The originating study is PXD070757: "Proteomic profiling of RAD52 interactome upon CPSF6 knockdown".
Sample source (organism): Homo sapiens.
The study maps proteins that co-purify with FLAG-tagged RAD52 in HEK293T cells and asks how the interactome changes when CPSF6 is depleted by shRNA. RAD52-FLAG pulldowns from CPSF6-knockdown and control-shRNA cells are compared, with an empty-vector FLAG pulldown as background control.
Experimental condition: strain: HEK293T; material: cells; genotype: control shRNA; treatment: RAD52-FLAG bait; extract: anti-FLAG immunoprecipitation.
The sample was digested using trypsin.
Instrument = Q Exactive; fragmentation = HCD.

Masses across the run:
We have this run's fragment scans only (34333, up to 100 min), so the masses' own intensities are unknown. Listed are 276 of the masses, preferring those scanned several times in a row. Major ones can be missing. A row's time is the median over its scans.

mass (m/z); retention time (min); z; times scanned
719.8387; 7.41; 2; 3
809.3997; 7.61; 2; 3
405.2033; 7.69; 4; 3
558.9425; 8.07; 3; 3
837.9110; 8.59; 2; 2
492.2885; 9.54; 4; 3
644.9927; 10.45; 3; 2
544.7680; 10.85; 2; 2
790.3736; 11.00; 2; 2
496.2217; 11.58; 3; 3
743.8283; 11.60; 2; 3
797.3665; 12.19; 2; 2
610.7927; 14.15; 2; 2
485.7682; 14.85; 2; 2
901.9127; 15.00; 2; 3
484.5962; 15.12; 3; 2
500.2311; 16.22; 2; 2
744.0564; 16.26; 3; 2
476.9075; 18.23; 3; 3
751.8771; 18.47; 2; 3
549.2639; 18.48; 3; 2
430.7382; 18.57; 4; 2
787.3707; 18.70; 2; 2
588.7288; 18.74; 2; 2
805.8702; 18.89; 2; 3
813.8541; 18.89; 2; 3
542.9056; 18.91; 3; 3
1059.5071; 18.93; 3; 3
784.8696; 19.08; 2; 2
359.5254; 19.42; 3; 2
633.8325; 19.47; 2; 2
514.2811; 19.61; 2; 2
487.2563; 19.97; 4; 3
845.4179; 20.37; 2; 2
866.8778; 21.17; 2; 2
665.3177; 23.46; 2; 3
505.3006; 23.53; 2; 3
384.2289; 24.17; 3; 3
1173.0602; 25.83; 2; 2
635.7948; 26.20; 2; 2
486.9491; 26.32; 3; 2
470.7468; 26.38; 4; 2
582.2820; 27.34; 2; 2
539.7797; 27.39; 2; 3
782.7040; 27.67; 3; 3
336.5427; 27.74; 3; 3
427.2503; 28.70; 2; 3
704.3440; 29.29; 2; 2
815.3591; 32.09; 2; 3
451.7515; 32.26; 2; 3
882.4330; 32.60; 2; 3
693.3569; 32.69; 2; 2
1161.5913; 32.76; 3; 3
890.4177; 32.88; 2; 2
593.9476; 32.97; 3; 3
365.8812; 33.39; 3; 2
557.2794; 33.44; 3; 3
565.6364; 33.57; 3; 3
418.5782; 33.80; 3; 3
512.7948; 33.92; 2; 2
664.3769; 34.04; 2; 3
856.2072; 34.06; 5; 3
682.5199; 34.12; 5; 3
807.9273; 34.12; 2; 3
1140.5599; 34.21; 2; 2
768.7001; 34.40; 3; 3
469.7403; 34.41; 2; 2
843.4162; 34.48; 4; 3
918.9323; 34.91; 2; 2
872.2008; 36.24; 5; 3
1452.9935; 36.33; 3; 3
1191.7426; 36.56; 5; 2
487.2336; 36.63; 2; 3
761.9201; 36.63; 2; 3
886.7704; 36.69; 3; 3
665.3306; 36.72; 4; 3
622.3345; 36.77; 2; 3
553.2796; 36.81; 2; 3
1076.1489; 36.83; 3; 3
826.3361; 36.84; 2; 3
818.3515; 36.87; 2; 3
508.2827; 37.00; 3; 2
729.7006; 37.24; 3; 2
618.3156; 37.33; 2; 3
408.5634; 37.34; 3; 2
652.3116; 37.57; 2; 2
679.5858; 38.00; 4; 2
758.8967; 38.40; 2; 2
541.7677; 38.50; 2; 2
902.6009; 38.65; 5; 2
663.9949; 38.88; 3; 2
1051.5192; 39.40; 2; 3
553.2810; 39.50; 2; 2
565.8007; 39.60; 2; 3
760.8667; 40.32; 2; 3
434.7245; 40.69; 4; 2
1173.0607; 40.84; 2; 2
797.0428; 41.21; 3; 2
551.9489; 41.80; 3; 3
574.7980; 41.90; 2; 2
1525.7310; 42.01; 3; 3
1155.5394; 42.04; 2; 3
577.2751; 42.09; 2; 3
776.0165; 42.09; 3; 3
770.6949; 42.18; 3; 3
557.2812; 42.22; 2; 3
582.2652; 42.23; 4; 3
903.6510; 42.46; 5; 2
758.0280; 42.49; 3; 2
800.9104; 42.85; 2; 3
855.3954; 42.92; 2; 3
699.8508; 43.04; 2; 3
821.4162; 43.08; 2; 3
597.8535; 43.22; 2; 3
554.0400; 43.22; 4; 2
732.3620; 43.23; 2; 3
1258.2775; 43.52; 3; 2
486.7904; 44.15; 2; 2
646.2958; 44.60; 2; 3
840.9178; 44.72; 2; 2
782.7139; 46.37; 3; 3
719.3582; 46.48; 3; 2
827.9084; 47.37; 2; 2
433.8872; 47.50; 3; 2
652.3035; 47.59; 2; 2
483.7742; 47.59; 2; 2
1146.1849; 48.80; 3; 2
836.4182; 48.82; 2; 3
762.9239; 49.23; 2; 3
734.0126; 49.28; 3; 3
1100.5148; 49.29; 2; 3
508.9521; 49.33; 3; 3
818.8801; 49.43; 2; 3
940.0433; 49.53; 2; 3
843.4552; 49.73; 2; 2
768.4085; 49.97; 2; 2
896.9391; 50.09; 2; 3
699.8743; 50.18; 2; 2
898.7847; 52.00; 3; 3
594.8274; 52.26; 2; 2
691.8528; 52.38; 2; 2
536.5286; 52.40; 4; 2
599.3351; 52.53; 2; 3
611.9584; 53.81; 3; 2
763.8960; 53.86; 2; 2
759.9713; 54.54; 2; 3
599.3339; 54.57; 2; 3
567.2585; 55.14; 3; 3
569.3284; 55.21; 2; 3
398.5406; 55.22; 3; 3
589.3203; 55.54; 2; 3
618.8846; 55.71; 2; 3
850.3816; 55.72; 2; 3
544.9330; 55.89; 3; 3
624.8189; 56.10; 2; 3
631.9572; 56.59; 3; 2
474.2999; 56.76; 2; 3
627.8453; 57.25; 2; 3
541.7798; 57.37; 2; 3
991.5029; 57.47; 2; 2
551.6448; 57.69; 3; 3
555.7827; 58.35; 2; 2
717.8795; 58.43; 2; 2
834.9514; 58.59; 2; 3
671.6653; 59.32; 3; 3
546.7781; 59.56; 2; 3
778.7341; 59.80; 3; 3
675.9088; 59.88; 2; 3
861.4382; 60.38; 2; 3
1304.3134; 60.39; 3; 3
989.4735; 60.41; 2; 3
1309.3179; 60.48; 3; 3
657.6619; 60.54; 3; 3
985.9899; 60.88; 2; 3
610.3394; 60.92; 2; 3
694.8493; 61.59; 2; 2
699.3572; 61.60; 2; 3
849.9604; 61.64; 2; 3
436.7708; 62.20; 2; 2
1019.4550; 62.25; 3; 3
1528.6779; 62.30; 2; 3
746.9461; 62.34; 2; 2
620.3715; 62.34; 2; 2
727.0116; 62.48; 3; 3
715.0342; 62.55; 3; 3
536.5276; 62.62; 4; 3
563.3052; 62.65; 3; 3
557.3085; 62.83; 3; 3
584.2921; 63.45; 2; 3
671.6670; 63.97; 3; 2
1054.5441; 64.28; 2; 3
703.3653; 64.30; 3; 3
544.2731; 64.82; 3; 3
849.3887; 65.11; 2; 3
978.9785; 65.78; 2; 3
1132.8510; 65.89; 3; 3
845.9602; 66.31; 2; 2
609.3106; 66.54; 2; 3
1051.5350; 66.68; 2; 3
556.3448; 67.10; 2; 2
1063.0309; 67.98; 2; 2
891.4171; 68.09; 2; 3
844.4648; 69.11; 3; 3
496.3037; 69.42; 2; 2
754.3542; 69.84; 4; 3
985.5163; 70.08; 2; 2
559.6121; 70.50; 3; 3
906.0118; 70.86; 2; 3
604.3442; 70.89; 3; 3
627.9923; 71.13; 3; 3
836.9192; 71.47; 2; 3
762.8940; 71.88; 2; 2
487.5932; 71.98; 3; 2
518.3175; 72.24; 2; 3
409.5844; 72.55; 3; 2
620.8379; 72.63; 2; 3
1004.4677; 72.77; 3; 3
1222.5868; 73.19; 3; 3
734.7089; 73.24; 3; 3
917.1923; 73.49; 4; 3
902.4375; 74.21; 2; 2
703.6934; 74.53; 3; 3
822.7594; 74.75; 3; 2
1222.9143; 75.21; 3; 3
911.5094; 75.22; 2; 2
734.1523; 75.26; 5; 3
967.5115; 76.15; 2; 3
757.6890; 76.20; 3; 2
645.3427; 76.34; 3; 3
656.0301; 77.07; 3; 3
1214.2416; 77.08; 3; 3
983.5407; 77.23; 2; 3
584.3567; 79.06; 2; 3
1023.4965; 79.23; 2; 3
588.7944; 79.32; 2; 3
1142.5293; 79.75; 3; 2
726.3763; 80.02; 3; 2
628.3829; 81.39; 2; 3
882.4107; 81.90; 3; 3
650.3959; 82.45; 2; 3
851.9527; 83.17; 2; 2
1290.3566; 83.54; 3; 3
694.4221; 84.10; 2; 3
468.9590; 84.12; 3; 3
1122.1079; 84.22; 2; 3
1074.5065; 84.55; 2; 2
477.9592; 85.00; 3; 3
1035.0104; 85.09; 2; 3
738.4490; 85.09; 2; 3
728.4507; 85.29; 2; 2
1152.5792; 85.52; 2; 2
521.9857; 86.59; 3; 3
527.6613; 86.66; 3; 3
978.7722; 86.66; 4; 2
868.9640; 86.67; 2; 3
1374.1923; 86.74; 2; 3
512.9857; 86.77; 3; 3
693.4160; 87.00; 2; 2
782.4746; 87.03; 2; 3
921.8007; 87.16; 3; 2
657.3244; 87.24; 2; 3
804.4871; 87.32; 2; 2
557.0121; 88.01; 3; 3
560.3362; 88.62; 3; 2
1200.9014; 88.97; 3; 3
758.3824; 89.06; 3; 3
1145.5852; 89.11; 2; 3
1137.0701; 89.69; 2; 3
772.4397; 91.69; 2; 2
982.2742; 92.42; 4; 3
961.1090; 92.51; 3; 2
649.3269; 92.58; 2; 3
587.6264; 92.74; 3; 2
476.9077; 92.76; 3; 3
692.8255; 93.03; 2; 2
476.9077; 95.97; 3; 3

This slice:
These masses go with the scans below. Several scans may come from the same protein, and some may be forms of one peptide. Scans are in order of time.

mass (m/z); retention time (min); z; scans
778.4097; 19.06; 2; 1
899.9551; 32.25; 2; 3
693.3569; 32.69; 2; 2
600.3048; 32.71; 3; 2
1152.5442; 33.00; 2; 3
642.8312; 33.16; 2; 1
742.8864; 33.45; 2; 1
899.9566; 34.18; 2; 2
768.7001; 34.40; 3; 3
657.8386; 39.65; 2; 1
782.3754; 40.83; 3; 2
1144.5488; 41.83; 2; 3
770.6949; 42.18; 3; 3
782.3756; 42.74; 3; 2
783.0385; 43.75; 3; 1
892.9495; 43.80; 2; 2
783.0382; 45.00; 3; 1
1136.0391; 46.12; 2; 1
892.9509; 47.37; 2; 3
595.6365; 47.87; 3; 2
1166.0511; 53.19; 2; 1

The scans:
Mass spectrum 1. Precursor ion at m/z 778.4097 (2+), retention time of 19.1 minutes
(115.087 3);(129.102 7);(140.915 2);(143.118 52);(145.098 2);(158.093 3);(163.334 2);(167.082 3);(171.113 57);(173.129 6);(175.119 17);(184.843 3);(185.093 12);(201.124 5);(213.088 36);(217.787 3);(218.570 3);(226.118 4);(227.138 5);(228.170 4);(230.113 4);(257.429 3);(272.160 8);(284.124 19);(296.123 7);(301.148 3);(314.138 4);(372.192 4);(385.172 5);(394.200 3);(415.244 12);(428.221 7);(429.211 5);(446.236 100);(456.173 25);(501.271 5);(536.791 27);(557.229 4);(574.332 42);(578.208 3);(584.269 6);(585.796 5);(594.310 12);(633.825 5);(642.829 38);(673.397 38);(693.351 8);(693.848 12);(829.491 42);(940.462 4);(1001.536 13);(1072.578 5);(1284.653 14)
Annotated peaks:
* 143.118 = a2+
* 158.093 = y1-NH3+
* 167.082 = internal PS-H2O
* 171.113 = b2+
* 173.129 = internal VT-CO
* 175.119 = y1+
* 185.093 = internal PS
* 201.124 = internal VT
* 213.088 = internal PD
* 228.170 = internal VK
* 272.160 = b3+
* 284.124 = internal PDA
* 385.172 = internal TPDA
* 415.244 = y8++
* 428.221 = y4-H2O+
* 429.211 = y4-NH3+
* 446.236 = y4+
* 456.173 = internal PDAGD
* 501.271 = y10++
* 536.791 = y11++
* 574.332 = y5+
* 585.796 = y12-NH3++
* 594.310 = y12++
* 633.825 = y13-H2O++
* 642.829 = y13++
* 673.397 = y6+
* 693.351 = y14++
* 693.848 = y14++ 13C
* 829.491 = y8+
* 1001.536 = y10+
* 1072.578 = y11+
* 1284.653 = y13+
Match: AVTPDAGDGVVKPSSR (99%)
From: DNA repair protein RAD52 homolog (RAD52, P43351)

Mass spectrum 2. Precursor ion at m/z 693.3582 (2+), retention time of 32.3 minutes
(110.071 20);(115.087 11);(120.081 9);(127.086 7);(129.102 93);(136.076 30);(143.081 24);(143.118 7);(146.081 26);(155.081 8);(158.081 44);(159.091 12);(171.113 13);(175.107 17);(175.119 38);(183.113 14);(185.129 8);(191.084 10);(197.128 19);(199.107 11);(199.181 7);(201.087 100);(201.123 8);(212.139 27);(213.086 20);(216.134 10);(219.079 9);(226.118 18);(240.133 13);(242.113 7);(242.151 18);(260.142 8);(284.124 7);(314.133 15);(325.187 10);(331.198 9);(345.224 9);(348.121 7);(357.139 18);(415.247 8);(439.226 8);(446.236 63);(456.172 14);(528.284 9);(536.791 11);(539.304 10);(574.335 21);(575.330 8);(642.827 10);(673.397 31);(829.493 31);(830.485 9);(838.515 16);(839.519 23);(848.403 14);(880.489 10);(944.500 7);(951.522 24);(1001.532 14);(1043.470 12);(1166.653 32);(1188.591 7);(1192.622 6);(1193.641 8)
Relative to scan 1, the neutral mass is about 170.10 Da lighter. The peaks in common include that scan's y4+, y5+, y6+, y8+, y8++, y10+, y11++ and y13++.
Annotated peaks:
* 171.113 = a2+
* 175.119 = y1+
* 199.107 = b2+
* 284.124 = internal PDA
* 314.133 = b3+
* 415.247 = y8++
* 446.236 = y4+
* 456.172 = internal PDAGD
* 528.284 = y11-NH3++
* 536.791 = y11++
* 574.335 = y5+
* 642.827 = y13++
* 673.397 = y6+
* 829.493 = y8+
* 944.500 = y9+
* 1001.532 = y10+
Match: TPDAGDGVVKPSSR (90%)
From: DNA repair protein RAD52 homolog (RAD52, P43351)

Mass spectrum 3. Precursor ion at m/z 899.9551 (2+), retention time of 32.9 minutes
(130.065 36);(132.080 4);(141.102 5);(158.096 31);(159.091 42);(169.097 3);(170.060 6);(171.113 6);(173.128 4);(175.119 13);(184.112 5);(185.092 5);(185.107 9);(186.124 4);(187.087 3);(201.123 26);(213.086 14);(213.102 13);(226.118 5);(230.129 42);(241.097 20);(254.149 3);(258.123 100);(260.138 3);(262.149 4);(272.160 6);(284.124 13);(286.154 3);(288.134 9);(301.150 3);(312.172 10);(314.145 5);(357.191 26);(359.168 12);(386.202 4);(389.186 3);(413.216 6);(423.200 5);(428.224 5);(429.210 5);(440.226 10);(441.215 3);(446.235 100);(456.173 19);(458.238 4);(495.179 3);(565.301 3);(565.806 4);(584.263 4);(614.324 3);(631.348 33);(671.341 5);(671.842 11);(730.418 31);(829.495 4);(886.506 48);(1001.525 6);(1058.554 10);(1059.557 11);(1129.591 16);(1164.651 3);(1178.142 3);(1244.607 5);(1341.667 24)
Relative to scan 1, this peptide measures about 243.09 Da heavier. Recurring here: scan 1's y1+ and y4+. Moved by the same mass: scan 1's y10+ to 1244.607 (y12+ here).
Annotated peaks:
* 159.091 = imm. W
* 171.113 = internal AV
* 173.128 = internal VT-CO
* 175.119 = y1+
* 185.092 = internal PS
* 201.123 = internal VT
* 213.086 = internal PD
* 230.129 = a2+
* 254.149 = internal AVT-H2O
* 258.123 = b2+
* 262.149 = y2+
* 272.160 = internal AVT
* 284.124 = internal PDA
* 357.191 = b3+
* 428.224 = y4-H2O+
* 429.210 = y4-NH3+
* 440.226 = b4-H2O+
* 446.235 = y4+
* 456.173 = internal PDAGD
* 458.238 = b4+
* 565.301 = y11++
* 565.806 = y11++ 13C
* 614.324 = y5-NH3+
* 631.348 = y5+
* 671.341 = y13++
* 730.418 = y6+
* 829.495 = y7+
* 886.506 = y8+
* 1001.525 = y9+
* 1058.554 = y10+
* 1059.557 = y10+ 13C
* 1129.591 = y11+
* 1244.607 = y12+
* 1341.667 = y13+
Match: WAVTPDAGDGVVK[+57.0215]PSSR (90%)
From: DNA repair protein RAD52 homolog (RAD52, P43351)

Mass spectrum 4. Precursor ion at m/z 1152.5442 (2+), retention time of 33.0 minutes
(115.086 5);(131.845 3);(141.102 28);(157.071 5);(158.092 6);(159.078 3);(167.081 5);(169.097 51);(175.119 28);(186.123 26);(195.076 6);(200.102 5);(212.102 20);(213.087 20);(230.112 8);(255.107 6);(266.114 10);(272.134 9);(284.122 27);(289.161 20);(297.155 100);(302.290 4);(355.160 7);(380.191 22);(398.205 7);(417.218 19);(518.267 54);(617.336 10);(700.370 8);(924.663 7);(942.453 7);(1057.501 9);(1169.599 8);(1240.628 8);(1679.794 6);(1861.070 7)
Annotated peaks:
* 158.092 = y1-NH3+
* 159.078 = a2+
* 175.119 = y1+
* 266.114 = b3-H2O+
* 272.134 = y2-NH3+
* 284.122 = b3+
* 289.161 = y2+
* 297.155 = internal PAQ
* 355.160 = b4+
* 398.205 = internal PAQT
* 417.218 = y3+
* 518.267 = y4+
* 617.336 = y5+
* 700.370 = y6-CH4SO+
* 1169.599 = y10-CH4SO+
* 1240.628 = y11-CH4SO+
Match: ADPAQTSDTLALNNQM[+15.9949]VTQNR (90%)
From: DNA repair protein RAD52 homolog (RAD52, P43351)

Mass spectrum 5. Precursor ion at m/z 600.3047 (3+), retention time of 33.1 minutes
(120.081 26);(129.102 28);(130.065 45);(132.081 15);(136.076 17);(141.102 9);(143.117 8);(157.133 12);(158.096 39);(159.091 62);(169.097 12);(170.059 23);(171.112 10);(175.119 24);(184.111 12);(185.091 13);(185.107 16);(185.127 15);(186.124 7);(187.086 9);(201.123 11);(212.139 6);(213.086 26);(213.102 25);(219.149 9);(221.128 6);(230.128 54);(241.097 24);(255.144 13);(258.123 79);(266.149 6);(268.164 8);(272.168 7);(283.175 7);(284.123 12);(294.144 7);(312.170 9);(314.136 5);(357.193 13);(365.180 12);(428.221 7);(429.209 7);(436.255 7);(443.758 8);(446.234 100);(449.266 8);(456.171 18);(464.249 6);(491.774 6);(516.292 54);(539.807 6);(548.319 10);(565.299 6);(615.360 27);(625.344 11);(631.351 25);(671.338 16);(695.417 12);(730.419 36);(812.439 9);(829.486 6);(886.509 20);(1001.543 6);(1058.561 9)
The same neutral mass as scan 3, at another charge and at about the same time. The peaks in common include that scan's y5+, y6+, y7+, y8+, y9+, y10+, y11++ and y13++.
Annotated peaks:
* 143.117 = internal AV-CO
* 159.091 = imm. W
* 171.112 = internal AV
* 175.119 = y1+
* 185.091 = internal PS
* 201.123 = internal VT
* 213.086 = internal PD
* 230.128 = a2+
* 258.123 = b2+
* 283.175 = internal K[+57.0215]P
* 284.123 = internal PDA
* 314.136 = internal TPD
* 357.193 = b3+
* 428.221 = y4-H2O+
* 429.209 = y4-NH3+
* 443.758 = y8++
* 446.234 = y4+
* 456.171 = internal PDAGD
* 565.299 = y11++
* 631.351 = y5+
* 671.338 = y13++
* 730.419 = y6+
* 829.486 = y7+
* 886.509 = y8+
* 1001.543 = y9+
* 1058.561 = y10+
Match: WAVTPDAGDGVVK[+57.0215]PSSR (90%)
From: DNA repair protein RAD52 homolog (RAD52, P43351)

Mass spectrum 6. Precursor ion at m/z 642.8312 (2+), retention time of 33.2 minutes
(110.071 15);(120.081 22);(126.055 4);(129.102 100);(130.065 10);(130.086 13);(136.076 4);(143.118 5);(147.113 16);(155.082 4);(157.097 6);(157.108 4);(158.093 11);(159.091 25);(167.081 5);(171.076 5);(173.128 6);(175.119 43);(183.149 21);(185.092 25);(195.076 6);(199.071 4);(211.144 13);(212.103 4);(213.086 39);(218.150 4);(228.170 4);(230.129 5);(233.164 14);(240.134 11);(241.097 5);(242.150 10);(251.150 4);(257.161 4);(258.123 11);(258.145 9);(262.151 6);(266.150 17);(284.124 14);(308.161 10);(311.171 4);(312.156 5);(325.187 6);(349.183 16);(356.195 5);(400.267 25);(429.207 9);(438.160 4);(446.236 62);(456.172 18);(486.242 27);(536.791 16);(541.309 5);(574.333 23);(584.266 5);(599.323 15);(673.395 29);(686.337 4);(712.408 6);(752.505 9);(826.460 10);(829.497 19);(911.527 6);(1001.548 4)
Relative to scan 2, the neutral mass is about 101.05 Da lighter. Recurring here: that scan's y1+, y4+, y5+, y6+, y8+ and y11++. Moved by the same mass: that scan's b3+ to 213.086 (b2+ here).
Annotated peaks:
* 157.108 = y1-H2O+
* 158.093 = y1-NH3+
* 175.119 = y1+
* 185.092 = a2+
* 195.076 = b2-H2O+
* 213.086 = b2+
* 262.151 = y2+
* 284.124 = b3+
* 349.183 = y3+
* 429.207 = y4-NH3+
* 438.160 = b5-H2O+
* 446.236 = y4+
* 456.172 = b5+
* 536.791 = y11++
* 574.333 = y5+
* 673.395 = y6+
* 829.497 = y8+
Match: PDAGDGVVKPSSR (99%)
From: DNA repair protein RAD52 homolog (RAD52, P43351)

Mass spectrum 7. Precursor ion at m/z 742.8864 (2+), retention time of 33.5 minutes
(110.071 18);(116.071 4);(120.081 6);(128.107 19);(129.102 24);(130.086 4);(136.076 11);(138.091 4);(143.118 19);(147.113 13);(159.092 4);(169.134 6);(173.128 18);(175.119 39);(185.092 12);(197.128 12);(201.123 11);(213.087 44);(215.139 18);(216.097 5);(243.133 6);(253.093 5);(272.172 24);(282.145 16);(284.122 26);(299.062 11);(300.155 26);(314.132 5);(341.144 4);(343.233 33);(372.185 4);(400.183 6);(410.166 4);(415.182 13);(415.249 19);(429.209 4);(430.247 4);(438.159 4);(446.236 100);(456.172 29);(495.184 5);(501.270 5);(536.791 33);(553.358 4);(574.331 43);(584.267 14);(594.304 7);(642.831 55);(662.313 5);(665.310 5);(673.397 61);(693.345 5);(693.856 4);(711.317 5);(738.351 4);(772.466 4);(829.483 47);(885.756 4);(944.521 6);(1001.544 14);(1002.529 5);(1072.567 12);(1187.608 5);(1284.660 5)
Relative to scan 1, the neutral mass is about 71.05 Da lighter. The peaks in common include scan 1's y10+, y10++, y11+, y11++, y12++, y13+, y13++ and y14++.
Annotated peaks:
* 173.128 = a2+
* 175.119 = y1+
* 185.092 = internal PS
* 201.123 = b2+
* 213.087 = internal PD
* 284.122 = internal PDA
* 314.132 = internal TPD
* 341.144 = internal PDAG
* 415.249 = y8++
* 429.209 = y4-NH3+
* 446.236 = y4+
* 456.172 = internal PDAGD
* 501.270 = y10++
* 536.791 = y11++
* 574.331 = y5+
* 594.304 = y12++
* 642.831 = y13++
* 673.397 = y6+
* 693.345 = y14++
* 772.466 = y7+
* 829.483 = y8+
* 944.521 = y9+
* 1001.544 = y10+
* 1072.567 = y11+
* 1187.608 = y12+
* 1284.660 = y13+
Match: VTPDAGDGVVKPSSR (99%)
From: DNA repair protein RAD52 homolog (RAD52, P43351)

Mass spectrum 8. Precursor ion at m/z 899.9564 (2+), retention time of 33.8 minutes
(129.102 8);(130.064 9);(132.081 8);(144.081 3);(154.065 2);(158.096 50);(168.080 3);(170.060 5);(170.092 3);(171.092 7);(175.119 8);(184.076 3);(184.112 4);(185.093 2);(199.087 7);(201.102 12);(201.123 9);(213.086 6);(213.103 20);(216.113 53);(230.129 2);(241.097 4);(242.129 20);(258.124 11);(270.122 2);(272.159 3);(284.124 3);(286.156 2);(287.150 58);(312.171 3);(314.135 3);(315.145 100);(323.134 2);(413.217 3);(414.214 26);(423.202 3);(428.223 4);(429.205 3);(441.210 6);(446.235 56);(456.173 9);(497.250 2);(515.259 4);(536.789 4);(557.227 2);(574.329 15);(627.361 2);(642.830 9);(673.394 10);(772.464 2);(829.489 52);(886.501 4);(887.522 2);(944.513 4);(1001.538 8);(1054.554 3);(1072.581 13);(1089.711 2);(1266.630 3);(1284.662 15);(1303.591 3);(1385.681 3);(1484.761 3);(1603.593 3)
Against scan 1, this peptide measures about 243.09 Da heavier. The peaks in common include scan 1's y5+, y6+, y8+, y10+, y11+, y11++, y13+ and y13++. Moved by the same mass: that scan's b2+ to 414.214 (b3+ here), b3+ to 515.259 (b4+ here).
Annotated peaks:
* 175.119 = y1+
* 185.093 = internal PS
* 201.123 = internal VT
* 213.086 = internal PD
* 216.113 = a1+
* 272.159 = internal AVT
* 284.124 = internal PDA
* 287.150 = a2+
* 314.135 = internal TPD
* 315.145 = b2+
* 414.214 = b3+
* 428.223 = y4-H2O+
* 429.205 = y4-NH3+
* 446.235 = y4+
* 456.173 = internal PDAGD
* 497.250 = b4-H2O+
* 515.259 = b4+
* 536.789 = y11++
* 574.329 = y5+
* 642.830 = y13++
* 673.394 = y6+
* 772.464 = y7+
* 829.489 = y8+
* 944.513 = y9+
* 1001.538 = y10+
* 1054.554 = y11-H2O+
* 1072.581 = y11+
* 1266.630 = y13-H2O+
* 1284.662 = y13+
* 1385.681 = y14+
* 1484.761 = y15+
Match: [+57.0215]-WAVTPDAGDGVVKPSSR (70%)
From: DNA repair protein RAD52 homolog (RAD52, P43351), if the peptide is right

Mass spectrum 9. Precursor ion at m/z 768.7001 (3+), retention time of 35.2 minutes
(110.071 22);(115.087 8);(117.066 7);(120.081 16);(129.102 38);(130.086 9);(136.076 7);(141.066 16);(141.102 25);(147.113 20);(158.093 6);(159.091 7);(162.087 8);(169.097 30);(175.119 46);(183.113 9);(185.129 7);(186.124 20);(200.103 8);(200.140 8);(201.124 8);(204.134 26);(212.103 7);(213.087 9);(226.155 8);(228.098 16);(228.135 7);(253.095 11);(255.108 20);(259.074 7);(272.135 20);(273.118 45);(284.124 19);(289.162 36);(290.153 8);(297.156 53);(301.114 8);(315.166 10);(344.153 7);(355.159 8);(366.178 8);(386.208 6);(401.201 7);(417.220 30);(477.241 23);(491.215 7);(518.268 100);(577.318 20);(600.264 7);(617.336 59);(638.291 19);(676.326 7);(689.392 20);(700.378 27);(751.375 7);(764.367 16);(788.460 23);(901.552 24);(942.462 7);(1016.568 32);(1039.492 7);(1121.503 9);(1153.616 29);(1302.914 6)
Same neutral mass as scan 4, at another charge, but 2 min later. The peaks in common include that scan's b3+, b4+, y1+, y2+, y3+, y4+ and y5+.
Annotated peaks:
* 158.093 = y1-NH3+
* 175.119 = y1+
* 272.135 = y2-NH3+
* 284.124 = b3+
* 289.162 = y2+
* 297.156 = internal PAQ
* 344.153 = internal TQN
* 355.159 = b4+
* 401.201 = internal DTLA
* 417.220 = y3+
* 518.268 = y4+
* 600.264 = internal PAQTSD
* 617.336 = y5+
* 751.375 = y13-NH3++
* 764.367 = y6+
Match: ADPAQTSDTLALNNQM[+15.9949]VTQNR (90%)
From: DNA repair protein RAD52 homolog (RAD52, P43351)

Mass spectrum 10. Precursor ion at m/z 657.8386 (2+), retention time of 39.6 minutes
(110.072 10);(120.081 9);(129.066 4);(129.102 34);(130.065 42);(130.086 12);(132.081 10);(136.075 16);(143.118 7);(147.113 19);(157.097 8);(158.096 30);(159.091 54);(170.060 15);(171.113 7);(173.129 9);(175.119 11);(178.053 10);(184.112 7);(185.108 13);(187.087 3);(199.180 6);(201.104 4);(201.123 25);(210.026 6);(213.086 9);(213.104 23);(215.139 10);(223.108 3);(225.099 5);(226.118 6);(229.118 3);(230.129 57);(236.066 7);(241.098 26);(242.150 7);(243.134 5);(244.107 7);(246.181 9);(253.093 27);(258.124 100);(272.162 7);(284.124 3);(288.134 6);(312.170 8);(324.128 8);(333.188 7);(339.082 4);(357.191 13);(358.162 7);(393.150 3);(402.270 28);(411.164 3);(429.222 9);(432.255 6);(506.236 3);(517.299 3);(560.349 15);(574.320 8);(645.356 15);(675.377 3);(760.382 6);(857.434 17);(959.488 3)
Against scan 5, the neutral mass is about 484.23 Da lighter. Shared peaks include scan 5's b2+ and b3+. Moved by the same mass, divided by the ion's charge: scan 5's y6+ to 246.181 (y2+ here), y8+ to 402.270 (y4+ here), y10+ to 574.320 (y6+ here), y13++ to 429.222 (y9++ here).
Annotated peaks:
* 129.066 = internal AG
* 129.102 = y1-H2O+
* 130.086 = y1-NH3+
* 143.118 = internal AV-CO
* 147.113 = y1+
* 157.097 = internal GV
* 159.091 = imm. W
* 171.113 = internal AV
* 173.129 = internal VT-CO
* 201.123 = internal VT
* 213.086 = internal PD
* 230.129 = a2+
* 246.181 = y2+
* 258.124 = b2+
* 272.162 = internal AVT
* 284.124 = internal PDA
* 357.191 = b3+
* 402.270 = y4+
* 429.222 = y9++
* 517.299 = y5+
* 574.320 = y6+
* 645.356 = y7+
* 760.382 = y8+
* 857.434 = y9+
Match: WAVTPDAGDGVVK (99%)
From: DNA repair protein RAD52 homolog (RAD52, P43351)

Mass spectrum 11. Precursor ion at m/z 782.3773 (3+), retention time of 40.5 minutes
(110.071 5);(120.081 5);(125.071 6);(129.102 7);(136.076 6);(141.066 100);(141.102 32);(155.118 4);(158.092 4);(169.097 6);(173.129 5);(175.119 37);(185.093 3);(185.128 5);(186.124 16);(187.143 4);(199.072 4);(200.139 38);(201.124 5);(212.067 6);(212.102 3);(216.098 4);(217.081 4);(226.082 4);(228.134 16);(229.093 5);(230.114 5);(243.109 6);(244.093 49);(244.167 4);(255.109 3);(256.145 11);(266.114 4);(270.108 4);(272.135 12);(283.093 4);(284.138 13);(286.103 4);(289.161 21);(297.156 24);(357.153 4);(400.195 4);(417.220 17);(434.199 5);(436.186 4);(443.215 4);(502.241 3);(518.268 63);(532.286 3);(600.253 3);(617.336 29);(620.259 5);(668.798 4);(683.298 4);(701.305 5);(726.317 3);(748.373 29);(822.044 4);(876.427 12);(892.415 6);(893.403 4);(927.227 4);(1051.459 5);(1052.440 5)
Annotated peaks:
* 158.092 = y1-NH3+
* 175.119 = y1+
* 216.098 = a2+
* 226.082 = b2-H2O+
* 244.093 = b2+
* 272.135 = y2-NH3+
* 289.161 = y2+
* 297.156 = internal PAQ
* 357.153 = internal NNQ
* 400.195 = y3-NH3+
* 417.220 = y3+
* 518.268 = y4+
* 617.336 = y5+
* 748.373 = y6+
* 876.427 = y7+
Match: [+57.0215]-ADPAQTSDTLALNNQMVTQNR (40%)
From: DNA repair protein RAD52 homolog (RAD52, P43351), if the peptide is right

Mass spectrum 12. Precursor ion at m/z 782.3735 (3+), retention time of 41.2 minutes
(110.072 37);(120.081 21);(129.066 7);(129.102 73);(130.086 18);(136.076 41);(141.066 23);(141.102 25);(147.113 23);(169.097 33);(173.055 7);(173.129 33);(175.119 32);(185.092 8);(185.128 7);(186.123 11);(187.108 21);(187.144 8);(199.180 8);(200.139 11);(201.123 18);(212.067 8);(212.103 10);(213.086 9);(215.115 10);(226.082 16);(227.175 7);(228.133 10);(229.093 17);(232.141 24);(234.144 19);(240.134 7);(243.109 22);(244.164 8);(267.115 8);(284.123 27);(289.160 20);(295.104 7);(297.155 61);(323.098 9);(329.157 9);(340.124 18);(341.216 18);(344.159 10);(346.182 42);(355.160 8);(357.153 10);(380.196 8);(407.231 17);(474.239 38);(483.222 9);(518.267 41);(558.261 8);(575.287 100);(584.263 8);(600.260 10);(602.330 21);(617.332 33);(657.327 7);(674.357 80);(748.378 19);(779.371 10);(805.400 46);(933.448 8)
Annotated peaks: -
Match: unassigned

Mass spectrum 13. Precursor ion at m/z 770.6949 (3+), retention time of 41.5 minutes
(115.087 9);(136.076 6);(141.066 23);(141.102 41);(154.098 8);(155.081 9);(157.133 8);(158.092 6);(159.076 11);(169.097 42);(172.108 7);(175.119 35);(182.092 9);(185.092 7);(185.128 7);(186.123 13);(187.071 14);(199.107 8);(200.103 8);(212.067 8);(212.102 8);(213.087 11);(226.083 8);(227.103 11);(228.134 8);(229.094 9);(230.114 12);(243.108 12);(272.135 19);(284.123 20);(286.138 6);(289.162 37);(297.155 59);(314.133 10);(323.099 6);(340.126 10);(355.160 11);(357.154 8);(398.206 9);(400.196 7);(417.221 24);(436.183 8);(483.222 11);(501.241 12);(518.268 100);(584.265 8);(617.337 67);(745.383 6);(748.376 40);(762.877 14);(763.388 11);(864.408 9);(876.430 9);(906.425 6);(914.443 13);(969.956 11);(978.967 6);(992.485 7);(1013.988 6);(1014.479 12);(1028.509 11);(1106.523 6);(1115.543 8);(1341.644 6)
Relative to scan 9, this peptide measures about 5.98 Da heavier. Recurring here: scan 9's b3+, b4+, y1+, y2+, y3+, y4+ and y5+.
Annotated peaks:
* 141.102 = internal PA-CO
* 157.133 = internal LA-CO
* 158.092 = y1-NH3+
* 159.076 = a2+
* 169.097 = internal PA
* 172.108 = internal AQ-CO
* 175.119 = y1+
* 185.092 = internal DP-CO
* 185.128 = internal LA
* 187.071 = b2+
* 200.103 = internal AQ
* 212.102 = internal QT-H2O
* 213.087 = internal DP
* 228.134 = internal LN
* 229.094 = internal NN
* 230.114 = internal QT
* 243.108 = internal NQ
* 272.135 = y2-NH3+
* 284.123 = b3+
* 289.162 = y2+
* 297.155 = internal PAQ
* 355.160 = b4+
* 357.154 = internal NNQ
* 398.206 = internal PAQT
* 400.196 = y3-NH3+
* 417.221 = y3+
* 483.222 = b5+
* 501.241 = y4-NH3+
* 518.268 = y4+
* 584.265 = b6+
* 617.337 = y5+
* 748.376 = y6+
* 876.430 = y7+
* 914.443 = y16++
* 969.956 = y17-NH3++
* 1013.988 = y18++
Match: ADPAQTSDTLALNNQMVTQNR and a sodium ion in place of a proton (+21.982 Da), position not fixed by the fragments (90%)
From: DNA repair protein RAD52 homolog (RAD52, P43351)

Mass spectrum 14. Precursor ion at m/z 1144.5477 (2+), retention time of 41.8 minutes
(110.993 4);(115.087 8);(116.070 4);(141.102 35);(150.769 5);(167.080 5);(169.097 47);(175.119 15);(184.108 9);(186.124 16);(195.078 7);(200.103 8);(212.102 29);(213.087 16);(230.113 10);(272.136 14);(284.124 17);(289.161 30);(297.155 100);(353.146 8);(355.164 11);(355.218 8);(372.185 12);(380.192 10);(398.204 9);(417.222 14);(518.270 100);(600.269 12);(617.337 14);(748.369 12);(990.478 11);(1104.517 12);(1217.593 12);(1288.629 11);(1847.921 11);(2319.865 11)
Relative to scan 4, this peptide measures about 15.99 Da lighter. Shared peaks include that scan's b3+, b4+, y1+, y2+, y3+, y4+ and y5+.
Annotated peaks:
* 141.102 = internal PA-CO
* 169.097 = internal PA
* 175.119 = y1+
* 200.103 = internal AQ
* 212.102 = internal QT-H2O
* 213.087 = internal DP
* 230.113 = internal QT
* 272.136 = y2-NH3+
* 284.124 = b3+
* 289.161 = y2+
* 297.155 = internal PAQ
* 355.164 = b4+
* 398.204 = internal PAQT
* 417.222 = y3+
* 518.270 = y4+
* 617.337 = y5+
* 748.369 = y6+
* 990.478 = y8+
* 1104.517 = y9+
* 1217.593 = y10+
* 1288.629 = y11+
Match: ADPAQTSDTLALNNQMVTQNR (98%)
From: DNA repair protein RAD52 homolog (RAD52, P43351)

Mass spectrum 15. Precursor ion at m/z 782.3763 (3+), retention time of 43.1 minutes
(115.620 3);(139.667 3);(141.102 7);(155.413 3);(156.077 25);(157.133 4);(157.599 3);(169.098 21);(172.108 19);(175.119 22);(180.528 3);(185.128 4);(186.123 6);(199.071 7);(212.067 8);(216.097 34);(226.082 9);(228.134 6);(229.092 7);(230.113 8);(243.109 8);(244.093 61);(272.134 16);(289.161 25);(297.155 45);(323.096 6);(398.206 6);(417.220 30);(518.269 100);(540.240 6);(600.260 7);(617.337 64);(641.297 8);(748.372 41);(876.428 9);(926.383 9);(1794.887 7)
Relative to scan 14, this peptide measures about 57.03 Da heavier. Recurring here: scan 14's y1+, y2+, y3+, y4+, y5+ and y6+.
Annotated peaks:
* 141.102 = internal PA-CO
* 157.133 = internal LA-CO
* 169.098 = internal PA
* 175.119 = y1+
* 185.128 = internal LA
* 216.097 = a2+
* 226.082 = b2-H2O+
* 228.134 = internal LN
* 229.092 = internal NN
* 230.113 = internal QT
* 243.109 = internal NQ
* 244.093 = b2+
* 272.134 = y2-NH3+
* 289.161 = y2+
* 297.155 = internal PAQ
* 398.206 = internal PAQT
* 417.220 = y3+
* 518.269 = y4+
* 540.240 = b5+
* 600.260 = internal PAQTSD
* 617.337 = y5+
* 641.297 = b6+
* 748.372 = y6+
* 876.428 = y7+
* 926.383 = b9-H2O+
Match: [+57.0215]-ADPAQTSDTLALNNQMVTQNR (70%)
From: DNA repair protein RAD52 homolog (RAD52, P43351), if the peptide is right

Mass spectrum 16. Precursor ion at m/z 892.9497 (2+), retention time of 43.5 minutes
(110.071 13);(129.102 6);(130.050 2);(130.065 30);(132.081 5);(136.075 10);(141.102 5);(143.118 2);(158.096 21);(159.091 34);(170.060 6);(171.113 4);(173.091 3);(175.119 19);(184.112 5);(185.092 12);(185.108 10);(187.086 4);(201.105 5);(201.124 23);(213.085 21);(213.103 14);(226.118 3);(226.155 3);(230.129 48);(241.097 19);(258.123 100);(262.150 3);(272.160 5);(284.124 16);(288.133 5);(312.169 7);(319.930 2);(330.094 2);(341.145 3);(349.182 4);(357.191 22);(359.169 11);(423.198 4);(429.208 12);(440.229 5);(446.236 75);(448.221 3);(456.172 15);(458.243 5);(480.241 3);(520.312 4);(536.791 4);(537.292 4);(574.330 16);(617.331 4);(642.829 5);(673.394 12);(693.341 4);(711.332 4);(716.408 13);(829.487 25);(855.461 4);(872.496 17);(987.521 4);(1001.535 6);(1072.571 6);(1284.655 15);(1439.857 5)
Annotated peaks: -
Match: no peptide assigned

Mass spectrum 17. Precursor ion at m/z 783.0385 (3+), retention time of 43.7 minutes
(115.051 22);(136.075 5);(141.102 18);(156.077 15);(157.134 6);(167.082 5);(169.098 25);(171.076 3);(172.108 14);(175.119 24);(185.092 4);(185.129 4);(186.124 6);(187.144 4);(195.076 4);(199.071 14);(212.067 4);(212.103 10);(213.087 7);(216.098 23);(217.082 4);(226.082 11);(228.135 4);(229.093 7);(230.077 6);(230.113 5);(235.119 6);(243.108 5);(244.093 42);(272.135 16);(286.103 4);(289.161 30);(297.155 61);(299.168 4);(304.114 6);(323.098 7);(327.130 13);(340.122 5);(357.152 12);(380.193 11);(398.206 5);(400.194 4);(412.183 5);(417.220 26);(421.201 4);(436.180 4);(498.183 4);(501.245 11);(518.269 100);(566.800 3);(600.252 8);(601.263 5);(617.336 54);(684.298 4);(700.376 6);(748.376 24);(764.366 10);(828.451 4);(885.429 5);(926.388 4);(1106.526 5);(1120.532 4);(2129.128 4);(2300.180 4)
Against scan 9, the neutral mass is about 43.02 Da heavier. Recurring here: scan 9's y1+, y2+, y3+, y4+, y5+ and y6+. Moved by the same mass: scan 9's b3+ to 327.130.
Annotated peaks:
* 115.051 = b1+
* 141.102 = internal PA-CO
* 157.134 = internal LA-CO
* 169.098 = internal PA
* 175.119 = y1+
* 185.092 = internal DP-CO
* 185.129 = internal LA
* 199.071 = internal DT-H2O
* 212.067 = b2-H2O+
* 212.103 = internal QT-H2O
* 213.087 = internal DP
* 217.082 = internal DT
* 228.135 = internal LN
* 229.093 = internal NN
* 230.077 = b2+
* 230.113 = internal QT
* 243.108 = internal NQ
* 272.135 = y2-NH3+
* 286.103 = internal TSD-H2O
* 289.161 = y2+
* 297.155 = internal PAQ
* 304.114 = internal TSD
* 327.130 = b3+
* 357.152 = internal NNQ
* 398.206 = internal PAQT
* 400.194 = y3-NH3+
* 412.183 = internal DPAQ
* 417.220 = y3+
* 501.245 = y4-NH3+
* 518.269 = y4+
* 617.336 = y5+
* 700.376 = y6-CH4SO+
* 764.366 = y6+
Match: [+43.0058]-ADPAQTSDTLALNNQM[+15.9949]VTQNR (90%)
From: DNA repair protein RAD52 homolog (RAD52, P43351)

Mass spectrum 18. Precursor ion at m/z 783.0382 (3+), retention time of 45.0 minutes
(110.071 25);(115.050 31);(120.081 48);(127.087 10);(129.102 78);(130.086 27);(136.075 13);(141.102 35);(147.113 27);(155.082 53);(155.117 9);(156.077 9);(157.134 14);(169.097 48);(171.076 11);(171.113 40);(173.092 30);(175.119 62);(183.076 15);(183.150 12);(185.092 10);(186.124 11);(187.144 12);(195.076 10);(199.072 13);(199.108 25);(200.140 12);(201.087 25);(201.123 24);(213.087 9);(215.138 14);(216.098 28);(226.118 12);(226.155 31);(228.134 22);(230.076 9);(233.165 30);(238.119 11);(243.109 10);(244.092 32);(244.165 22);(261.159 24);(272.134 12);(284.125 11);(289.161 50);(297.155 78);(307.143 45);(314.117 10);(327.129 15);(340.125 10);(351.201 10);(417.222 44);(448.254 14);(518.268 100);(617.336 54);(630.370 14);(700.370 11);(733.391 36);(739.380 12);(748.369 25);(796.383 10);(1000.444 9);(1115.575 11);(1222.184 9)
Annotated peaks:
* 115.050 = b1+
* 175.119 = y1+
* 230.076 = b2+
* 272.134 = y2-NH3+
* 284.125 = internal DPA
* 289.161 = y2+
* 297.155 = internal PAQ
* 327.129 = b3+
* 417.222 = y3+
* 518.268 = y4+
* 617.336 = y5+
* 700.370 = y6-CH4SO+
Match: [+43.0058]-ADPAQTSDTLALNNQM[+15.9949]VTQNR (40%)
From: DNA repair protein RAD52 homolog (RAD52, P43351), if the peptide is right

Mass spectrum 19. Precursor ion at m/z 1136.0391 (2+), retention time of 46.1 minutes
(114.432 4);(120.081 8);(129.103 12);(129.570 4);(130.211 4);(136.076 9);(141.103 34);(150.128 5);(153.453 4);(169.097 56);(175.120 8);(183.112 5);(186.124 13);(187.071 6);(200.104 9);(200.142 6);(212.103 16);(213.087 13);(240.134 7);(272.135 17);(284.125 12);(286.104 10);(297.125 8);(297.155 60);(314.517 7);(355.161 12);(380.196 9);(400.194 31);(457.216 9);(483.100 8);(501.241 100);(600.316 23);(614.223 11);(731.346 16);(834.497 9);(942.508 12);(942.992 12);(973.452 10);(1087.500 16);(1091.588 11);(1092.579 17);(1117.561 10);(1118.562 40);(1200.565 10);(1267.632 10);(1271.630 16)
Against scan 14, the neutral mass is about 17.02 Da lighter. Shared peaks include scan 14's b3+, b4+ and y1+. Shifted by that mass: scan 14's y3+ to 400.194, y4+ to 501.241, y5+ to 600.316, y6+ to 731.346, y8+ to 973.452.
Annotated peaks:
* 175.120 = y1+
* 187.071 = b2+
* 272.135 = y2+
* 284.125 = b3+
* 297.155 = internal PAQ
* 355.161 = b4+
* 400.194 = y3+
* 501.241 = y4+
* 600.316 = y5+
* 731.346 = y6+
* 973.452 = y8+
* 1087.500 = y9+
* 1200.565 = y10+
* 1271.630 = y11+
Match: ADPAQTSDTLALNNQMVTQN[-17.0265]R (70%)
From: DNA repair protein RAD52 homolog (RAD52, P43351), if the peptide is right

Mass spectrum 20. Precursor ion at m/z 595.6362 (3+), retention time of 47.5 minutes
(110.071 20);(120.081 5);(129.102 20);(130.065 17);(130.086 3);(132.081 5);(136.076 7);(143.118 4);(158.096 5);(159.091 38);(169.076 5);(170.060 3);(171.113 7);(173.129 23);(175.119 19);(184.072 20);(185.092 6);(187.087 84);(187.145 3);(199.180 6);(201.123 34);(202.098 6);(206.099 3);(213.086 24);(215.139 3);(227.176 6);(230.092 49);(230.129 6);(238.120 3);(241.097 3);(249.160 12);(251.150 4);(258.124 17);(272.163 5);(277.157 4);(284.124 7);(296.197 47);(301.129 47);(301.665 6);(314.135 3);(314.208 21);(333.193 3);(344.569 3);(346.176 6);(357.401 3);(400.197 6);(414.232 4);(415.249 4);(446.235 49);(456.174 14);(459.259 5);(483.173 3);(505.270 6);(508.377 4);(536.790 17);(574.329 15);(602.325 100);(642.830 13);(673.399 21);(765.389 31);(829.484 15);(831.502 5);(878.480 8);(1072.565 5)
Relative to scan 1, the neutral mass is about 229.08 Da heavier. Recurring here: scan 1's y4+, y5+, y6+, y8+, y8++, y11+, y11++ and y13++. Shifted by that mass: scan 1's b2+ to 400.197 (b3+ here).
Annotated peaks:
* 159.091 = imm. W
* 175.119 = y1+
* 202.098 = a1+
* 230.092 = b1+
* 284.124 = internal PDA
* 301.129 = b2+
* 314.135 = internal TPD
* 400.197 = b3+
* 415.249 = y8++
* 446.235 = y4+
* 456.174 = internal PDAGD
* 536.790 = y11++
* 574.329 = y5+
* 642.830 = y13++
* 673.399 = y6+
* 829.484 = y8+
* 1072.565 = y11+
Match: [+43.0058]-WAVTPDAGDGVVKPSSR (75%)
From: DNA repair protein RAD52 homolog (RAD52, P43351), if the peptide is right

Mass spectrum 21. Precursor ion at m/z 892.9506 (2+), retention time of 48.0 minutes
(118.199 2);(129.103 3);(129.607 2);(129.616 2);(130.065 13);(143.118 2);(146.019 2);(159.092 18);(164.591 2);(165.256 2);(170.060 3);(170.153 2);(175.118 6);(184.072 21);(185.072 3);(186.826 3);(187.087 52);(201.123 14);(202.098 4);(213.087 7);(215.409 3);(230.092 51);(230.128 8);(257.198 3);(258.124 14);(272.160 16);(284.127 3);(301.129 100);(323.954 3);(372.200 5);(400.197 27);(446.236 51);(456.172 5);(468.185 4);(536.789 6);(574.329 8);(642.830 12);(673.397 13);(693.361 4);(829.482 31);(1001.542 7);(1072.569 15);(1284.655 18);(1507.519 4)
Compared with scan 1, the neutral mass is about 229.08 Da heavier. Recurring here: that scan's y5+, y6+, y8+, y10+, y11+, y11++, y13+ and y13++. Moved by the same mass: scan 1's b2+ to 400.197 (b3+ here).
Annotated peaks:
* 159.092 = imm. W
* 175.118 = y1+
* 201.123 = internal VT
* 202.098 = a1+
* 213.087 = internal PD
* 230.092 = b1+
* 272.160 = internal AVT
* 301.129 = b2+
* 372.200 = a3+
* 400.197 = b3+
* 446.236 = y4+
* 456.172 = internal PDAGD
* 536.789 = y11++
* 574.329 = y5+
* 642.830 = y13++
* 673.397 = y6+
* 829.482 = y8+
* 1001.542 = y10+
* 1072.569 = y11+
* 1284.655 = y13+
Match: [+43.0058]-WAVTPDAGDGVVKPSSR (85%)
From: DNA repair protein RAD52 homolog (RAD52, P43351)

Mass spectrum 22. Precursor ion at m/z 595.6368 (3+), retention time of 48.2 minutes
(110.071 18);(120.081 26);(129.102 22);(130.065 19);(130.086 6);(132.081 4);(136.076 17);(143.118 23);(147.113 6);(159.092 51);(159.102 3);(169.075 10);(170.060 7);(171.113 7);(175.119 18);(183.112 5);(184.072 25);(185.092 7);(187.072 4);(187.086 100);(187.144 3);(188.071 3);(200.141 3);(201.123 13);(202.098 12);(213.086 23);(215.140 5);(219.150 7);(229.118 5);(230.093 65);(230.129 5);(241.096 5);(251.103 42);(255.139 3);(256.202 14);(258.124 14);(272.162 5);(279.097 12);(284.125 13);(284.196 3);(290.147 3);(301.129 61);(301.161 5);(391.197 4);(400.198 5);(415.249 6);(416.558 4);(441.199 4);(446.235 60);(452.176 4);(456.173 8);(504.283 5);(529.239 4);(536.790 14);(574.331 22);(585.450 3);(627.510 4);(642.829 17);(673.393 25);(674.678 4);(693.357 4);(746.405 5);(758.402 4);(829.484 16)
Same neutral mass as scan 21, at another charge and at about the same time. Recurring here: that scan's b3+, y1+, y4+, y5+, y6+, y8+, y11++ and y13++.
Annotated peaks:
* 143.118 = internal AV-CO
* 159.092 = imm. W
* 171.113 = internal AV
* 175.119 = y1+
* 183.112 = internal VT-H2O
* 185.092 = internal PS
* 187.072 = internal DA
* 201.123 = internal VT
* 202.098 = a1+
* 213.086 = internal PD
* 230.093 = b1+
* 272.162 = internal AVT
* 284.125 = internal PDA
* 301.129 = b2+
* 400.198 = b3+
* 415.249 = y8++
* 446.235 = y4+
* 456.173 = internal PDAGD
* 536.790 = y11++
* 574.331 = y5+
* 642.829 = y13++
* 673.393 = y6+
* 693.357 = y14++
* 829.484 = y8+
Match: [+43.0058]-WAVTPDAGDGVVKPSSR (70%)
From: DNA repair protein RAD52 homolog (RAD52, P43351), if the peptide is right

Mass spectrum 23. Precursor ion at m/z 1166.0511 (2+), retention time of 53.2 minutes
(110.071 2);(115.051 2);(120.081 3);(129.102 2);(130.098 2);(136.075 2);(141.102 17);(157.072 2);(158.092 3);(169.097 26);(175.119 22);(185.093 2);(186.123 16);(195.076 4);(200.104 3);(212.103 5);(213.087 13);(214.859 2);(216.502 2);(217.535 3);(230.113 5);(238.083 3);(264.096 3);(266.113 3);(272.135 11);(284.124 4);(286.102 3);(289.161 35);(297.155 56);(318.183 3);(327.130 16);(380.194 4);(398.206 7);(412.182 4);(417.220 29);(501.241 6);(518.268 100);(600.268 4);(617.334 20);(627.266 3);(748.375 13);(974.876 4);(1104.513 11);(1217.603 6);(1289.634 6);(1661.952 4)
Against scan 17, this peptide measures about 16.01 Da lighter. Shared peaks include that scan's b1+, b3+, y1+, y2+, y3+, y4+ and y5+. Shifted by that mass: scan 17's y6+ to 748.375.
Annotated peaks:
* 115.051 = b1+
* 141.102 = internal PA-CO
* 158.092 = y1-NH3+
* 169.097 = internal PA
* 175.119 = y1+
* 185.093 = internal DP-CO
* 200.104 = internal AQ
* 212.103 = internal QT-H2O
* 213.087 = internal DP
* 230.113 = internal QT
* 272.135 = y2-NH3+
* 284.124 = internal DPA
* 289.161 = y2+
* 297.155 = internal PAQ
* 327.130 = b3+
* 412.182 = internal DPAQ
* 417.220 = y3+
* 501.241 = y4-NH3+
* 518.268 = y4+
* 617.334 = y5+
* 627.266 = b6+
* 748.375 = y6+
* 1104.513 = y9+
* 1217.603 = y10+
Match: [+43.0058]-ADPAQTSDTLALNNQMVTQNR (70%)
From: DNA repair protein RAD52 homolog (RAD52, P43351), if the peptide is right

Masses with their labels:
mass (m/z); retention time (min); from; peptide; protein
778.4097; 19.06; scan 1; AVTPDAGDGVVKPSSR; RAD52
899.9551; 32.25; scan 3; WAVTPDAGDGVVK[+57.0215]PSSR; RAD52
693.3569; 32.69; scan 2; TPDAGDGVVKPSSR; RAD52
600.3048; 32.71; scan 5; WAVTPDAGDGVVK[+57.0215]PSSR; RAD52
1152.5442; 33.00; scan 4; ADPAQTSDTLALNNQM[+15.9949]VTQNR; RAD52
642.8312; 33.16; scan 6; PDAGDGVVKPSSR; RAD52
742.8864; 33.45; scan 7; VTPDAGDGVVKPSSR; RAD52
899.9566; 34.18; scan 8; [+57.0215]-WAVTPDAGDGVVKPSSR (uncertain); RAD52, if the peptide is right
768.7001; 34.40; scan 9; ADPAQTSDTLALNNQM[+15.9949]VTQNR; RAD52
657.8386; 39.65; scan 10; WAVTPDAGDGVVK; RAD52
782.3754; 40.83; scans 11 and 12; [+57.0215]-ADPAQTSDTLALNNQMVTQNR (only a guess); RAD52, if the peptide is right
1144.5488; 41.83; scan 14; ADPAQTSDTLALNNQMVTQNR; RAD52
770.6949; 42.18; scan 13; ADPAQTSDTLALNNQMVTQNR, carrying a sodium ion in place of a proton (+21.982 Da) at an undetermined site; RAD52
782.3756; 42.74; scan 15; [+57.0215]-ADPAQTSDTLALNNQMVTQNR (uncertain); RAD52, if the peptide is right
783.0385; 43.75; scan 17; [+43.0058]-ADPAQTSDTLALNNQM[+15.9949]VTQNR; RAD52
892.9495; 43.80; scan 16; no label; -
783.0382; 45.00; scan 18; [+43.0058]-ADPAQTSDTLALNNQM[+15.9949]VTQNR (only a guess); RAD52, if the peptide is right
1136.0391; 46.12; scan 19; ADPAQTSDTLALNNQMVTQN[-17.0265]R (uncertain); RAD52, if the peptide is right
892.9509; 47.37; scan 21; [+43.0058]-WAVTPDAGDGVVKPSSR; RAD52
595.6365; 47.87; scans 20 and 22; [+43.0058]-WAVTPDAGDGVVKPSSR (uncertain); RAD52, if the peptide is right
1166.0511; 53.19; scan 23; [+43.0058]-ADPAQTSDTLALNNQMVTQNR (uncertain); RAD52, if the peptide is right

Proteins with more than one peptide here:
- Scans 1, 2, 3, 4, 5, 6, 7, 9, 10, 13, 14, 17 and 21: 7 peptides of DNA repair protein RAD52 homolog (RAD52, P43351). These scans cover residues 332-369 of its 418 residues. Scans 8, 11, 15, 18, 19, 20, 22 and 23 may belong here too.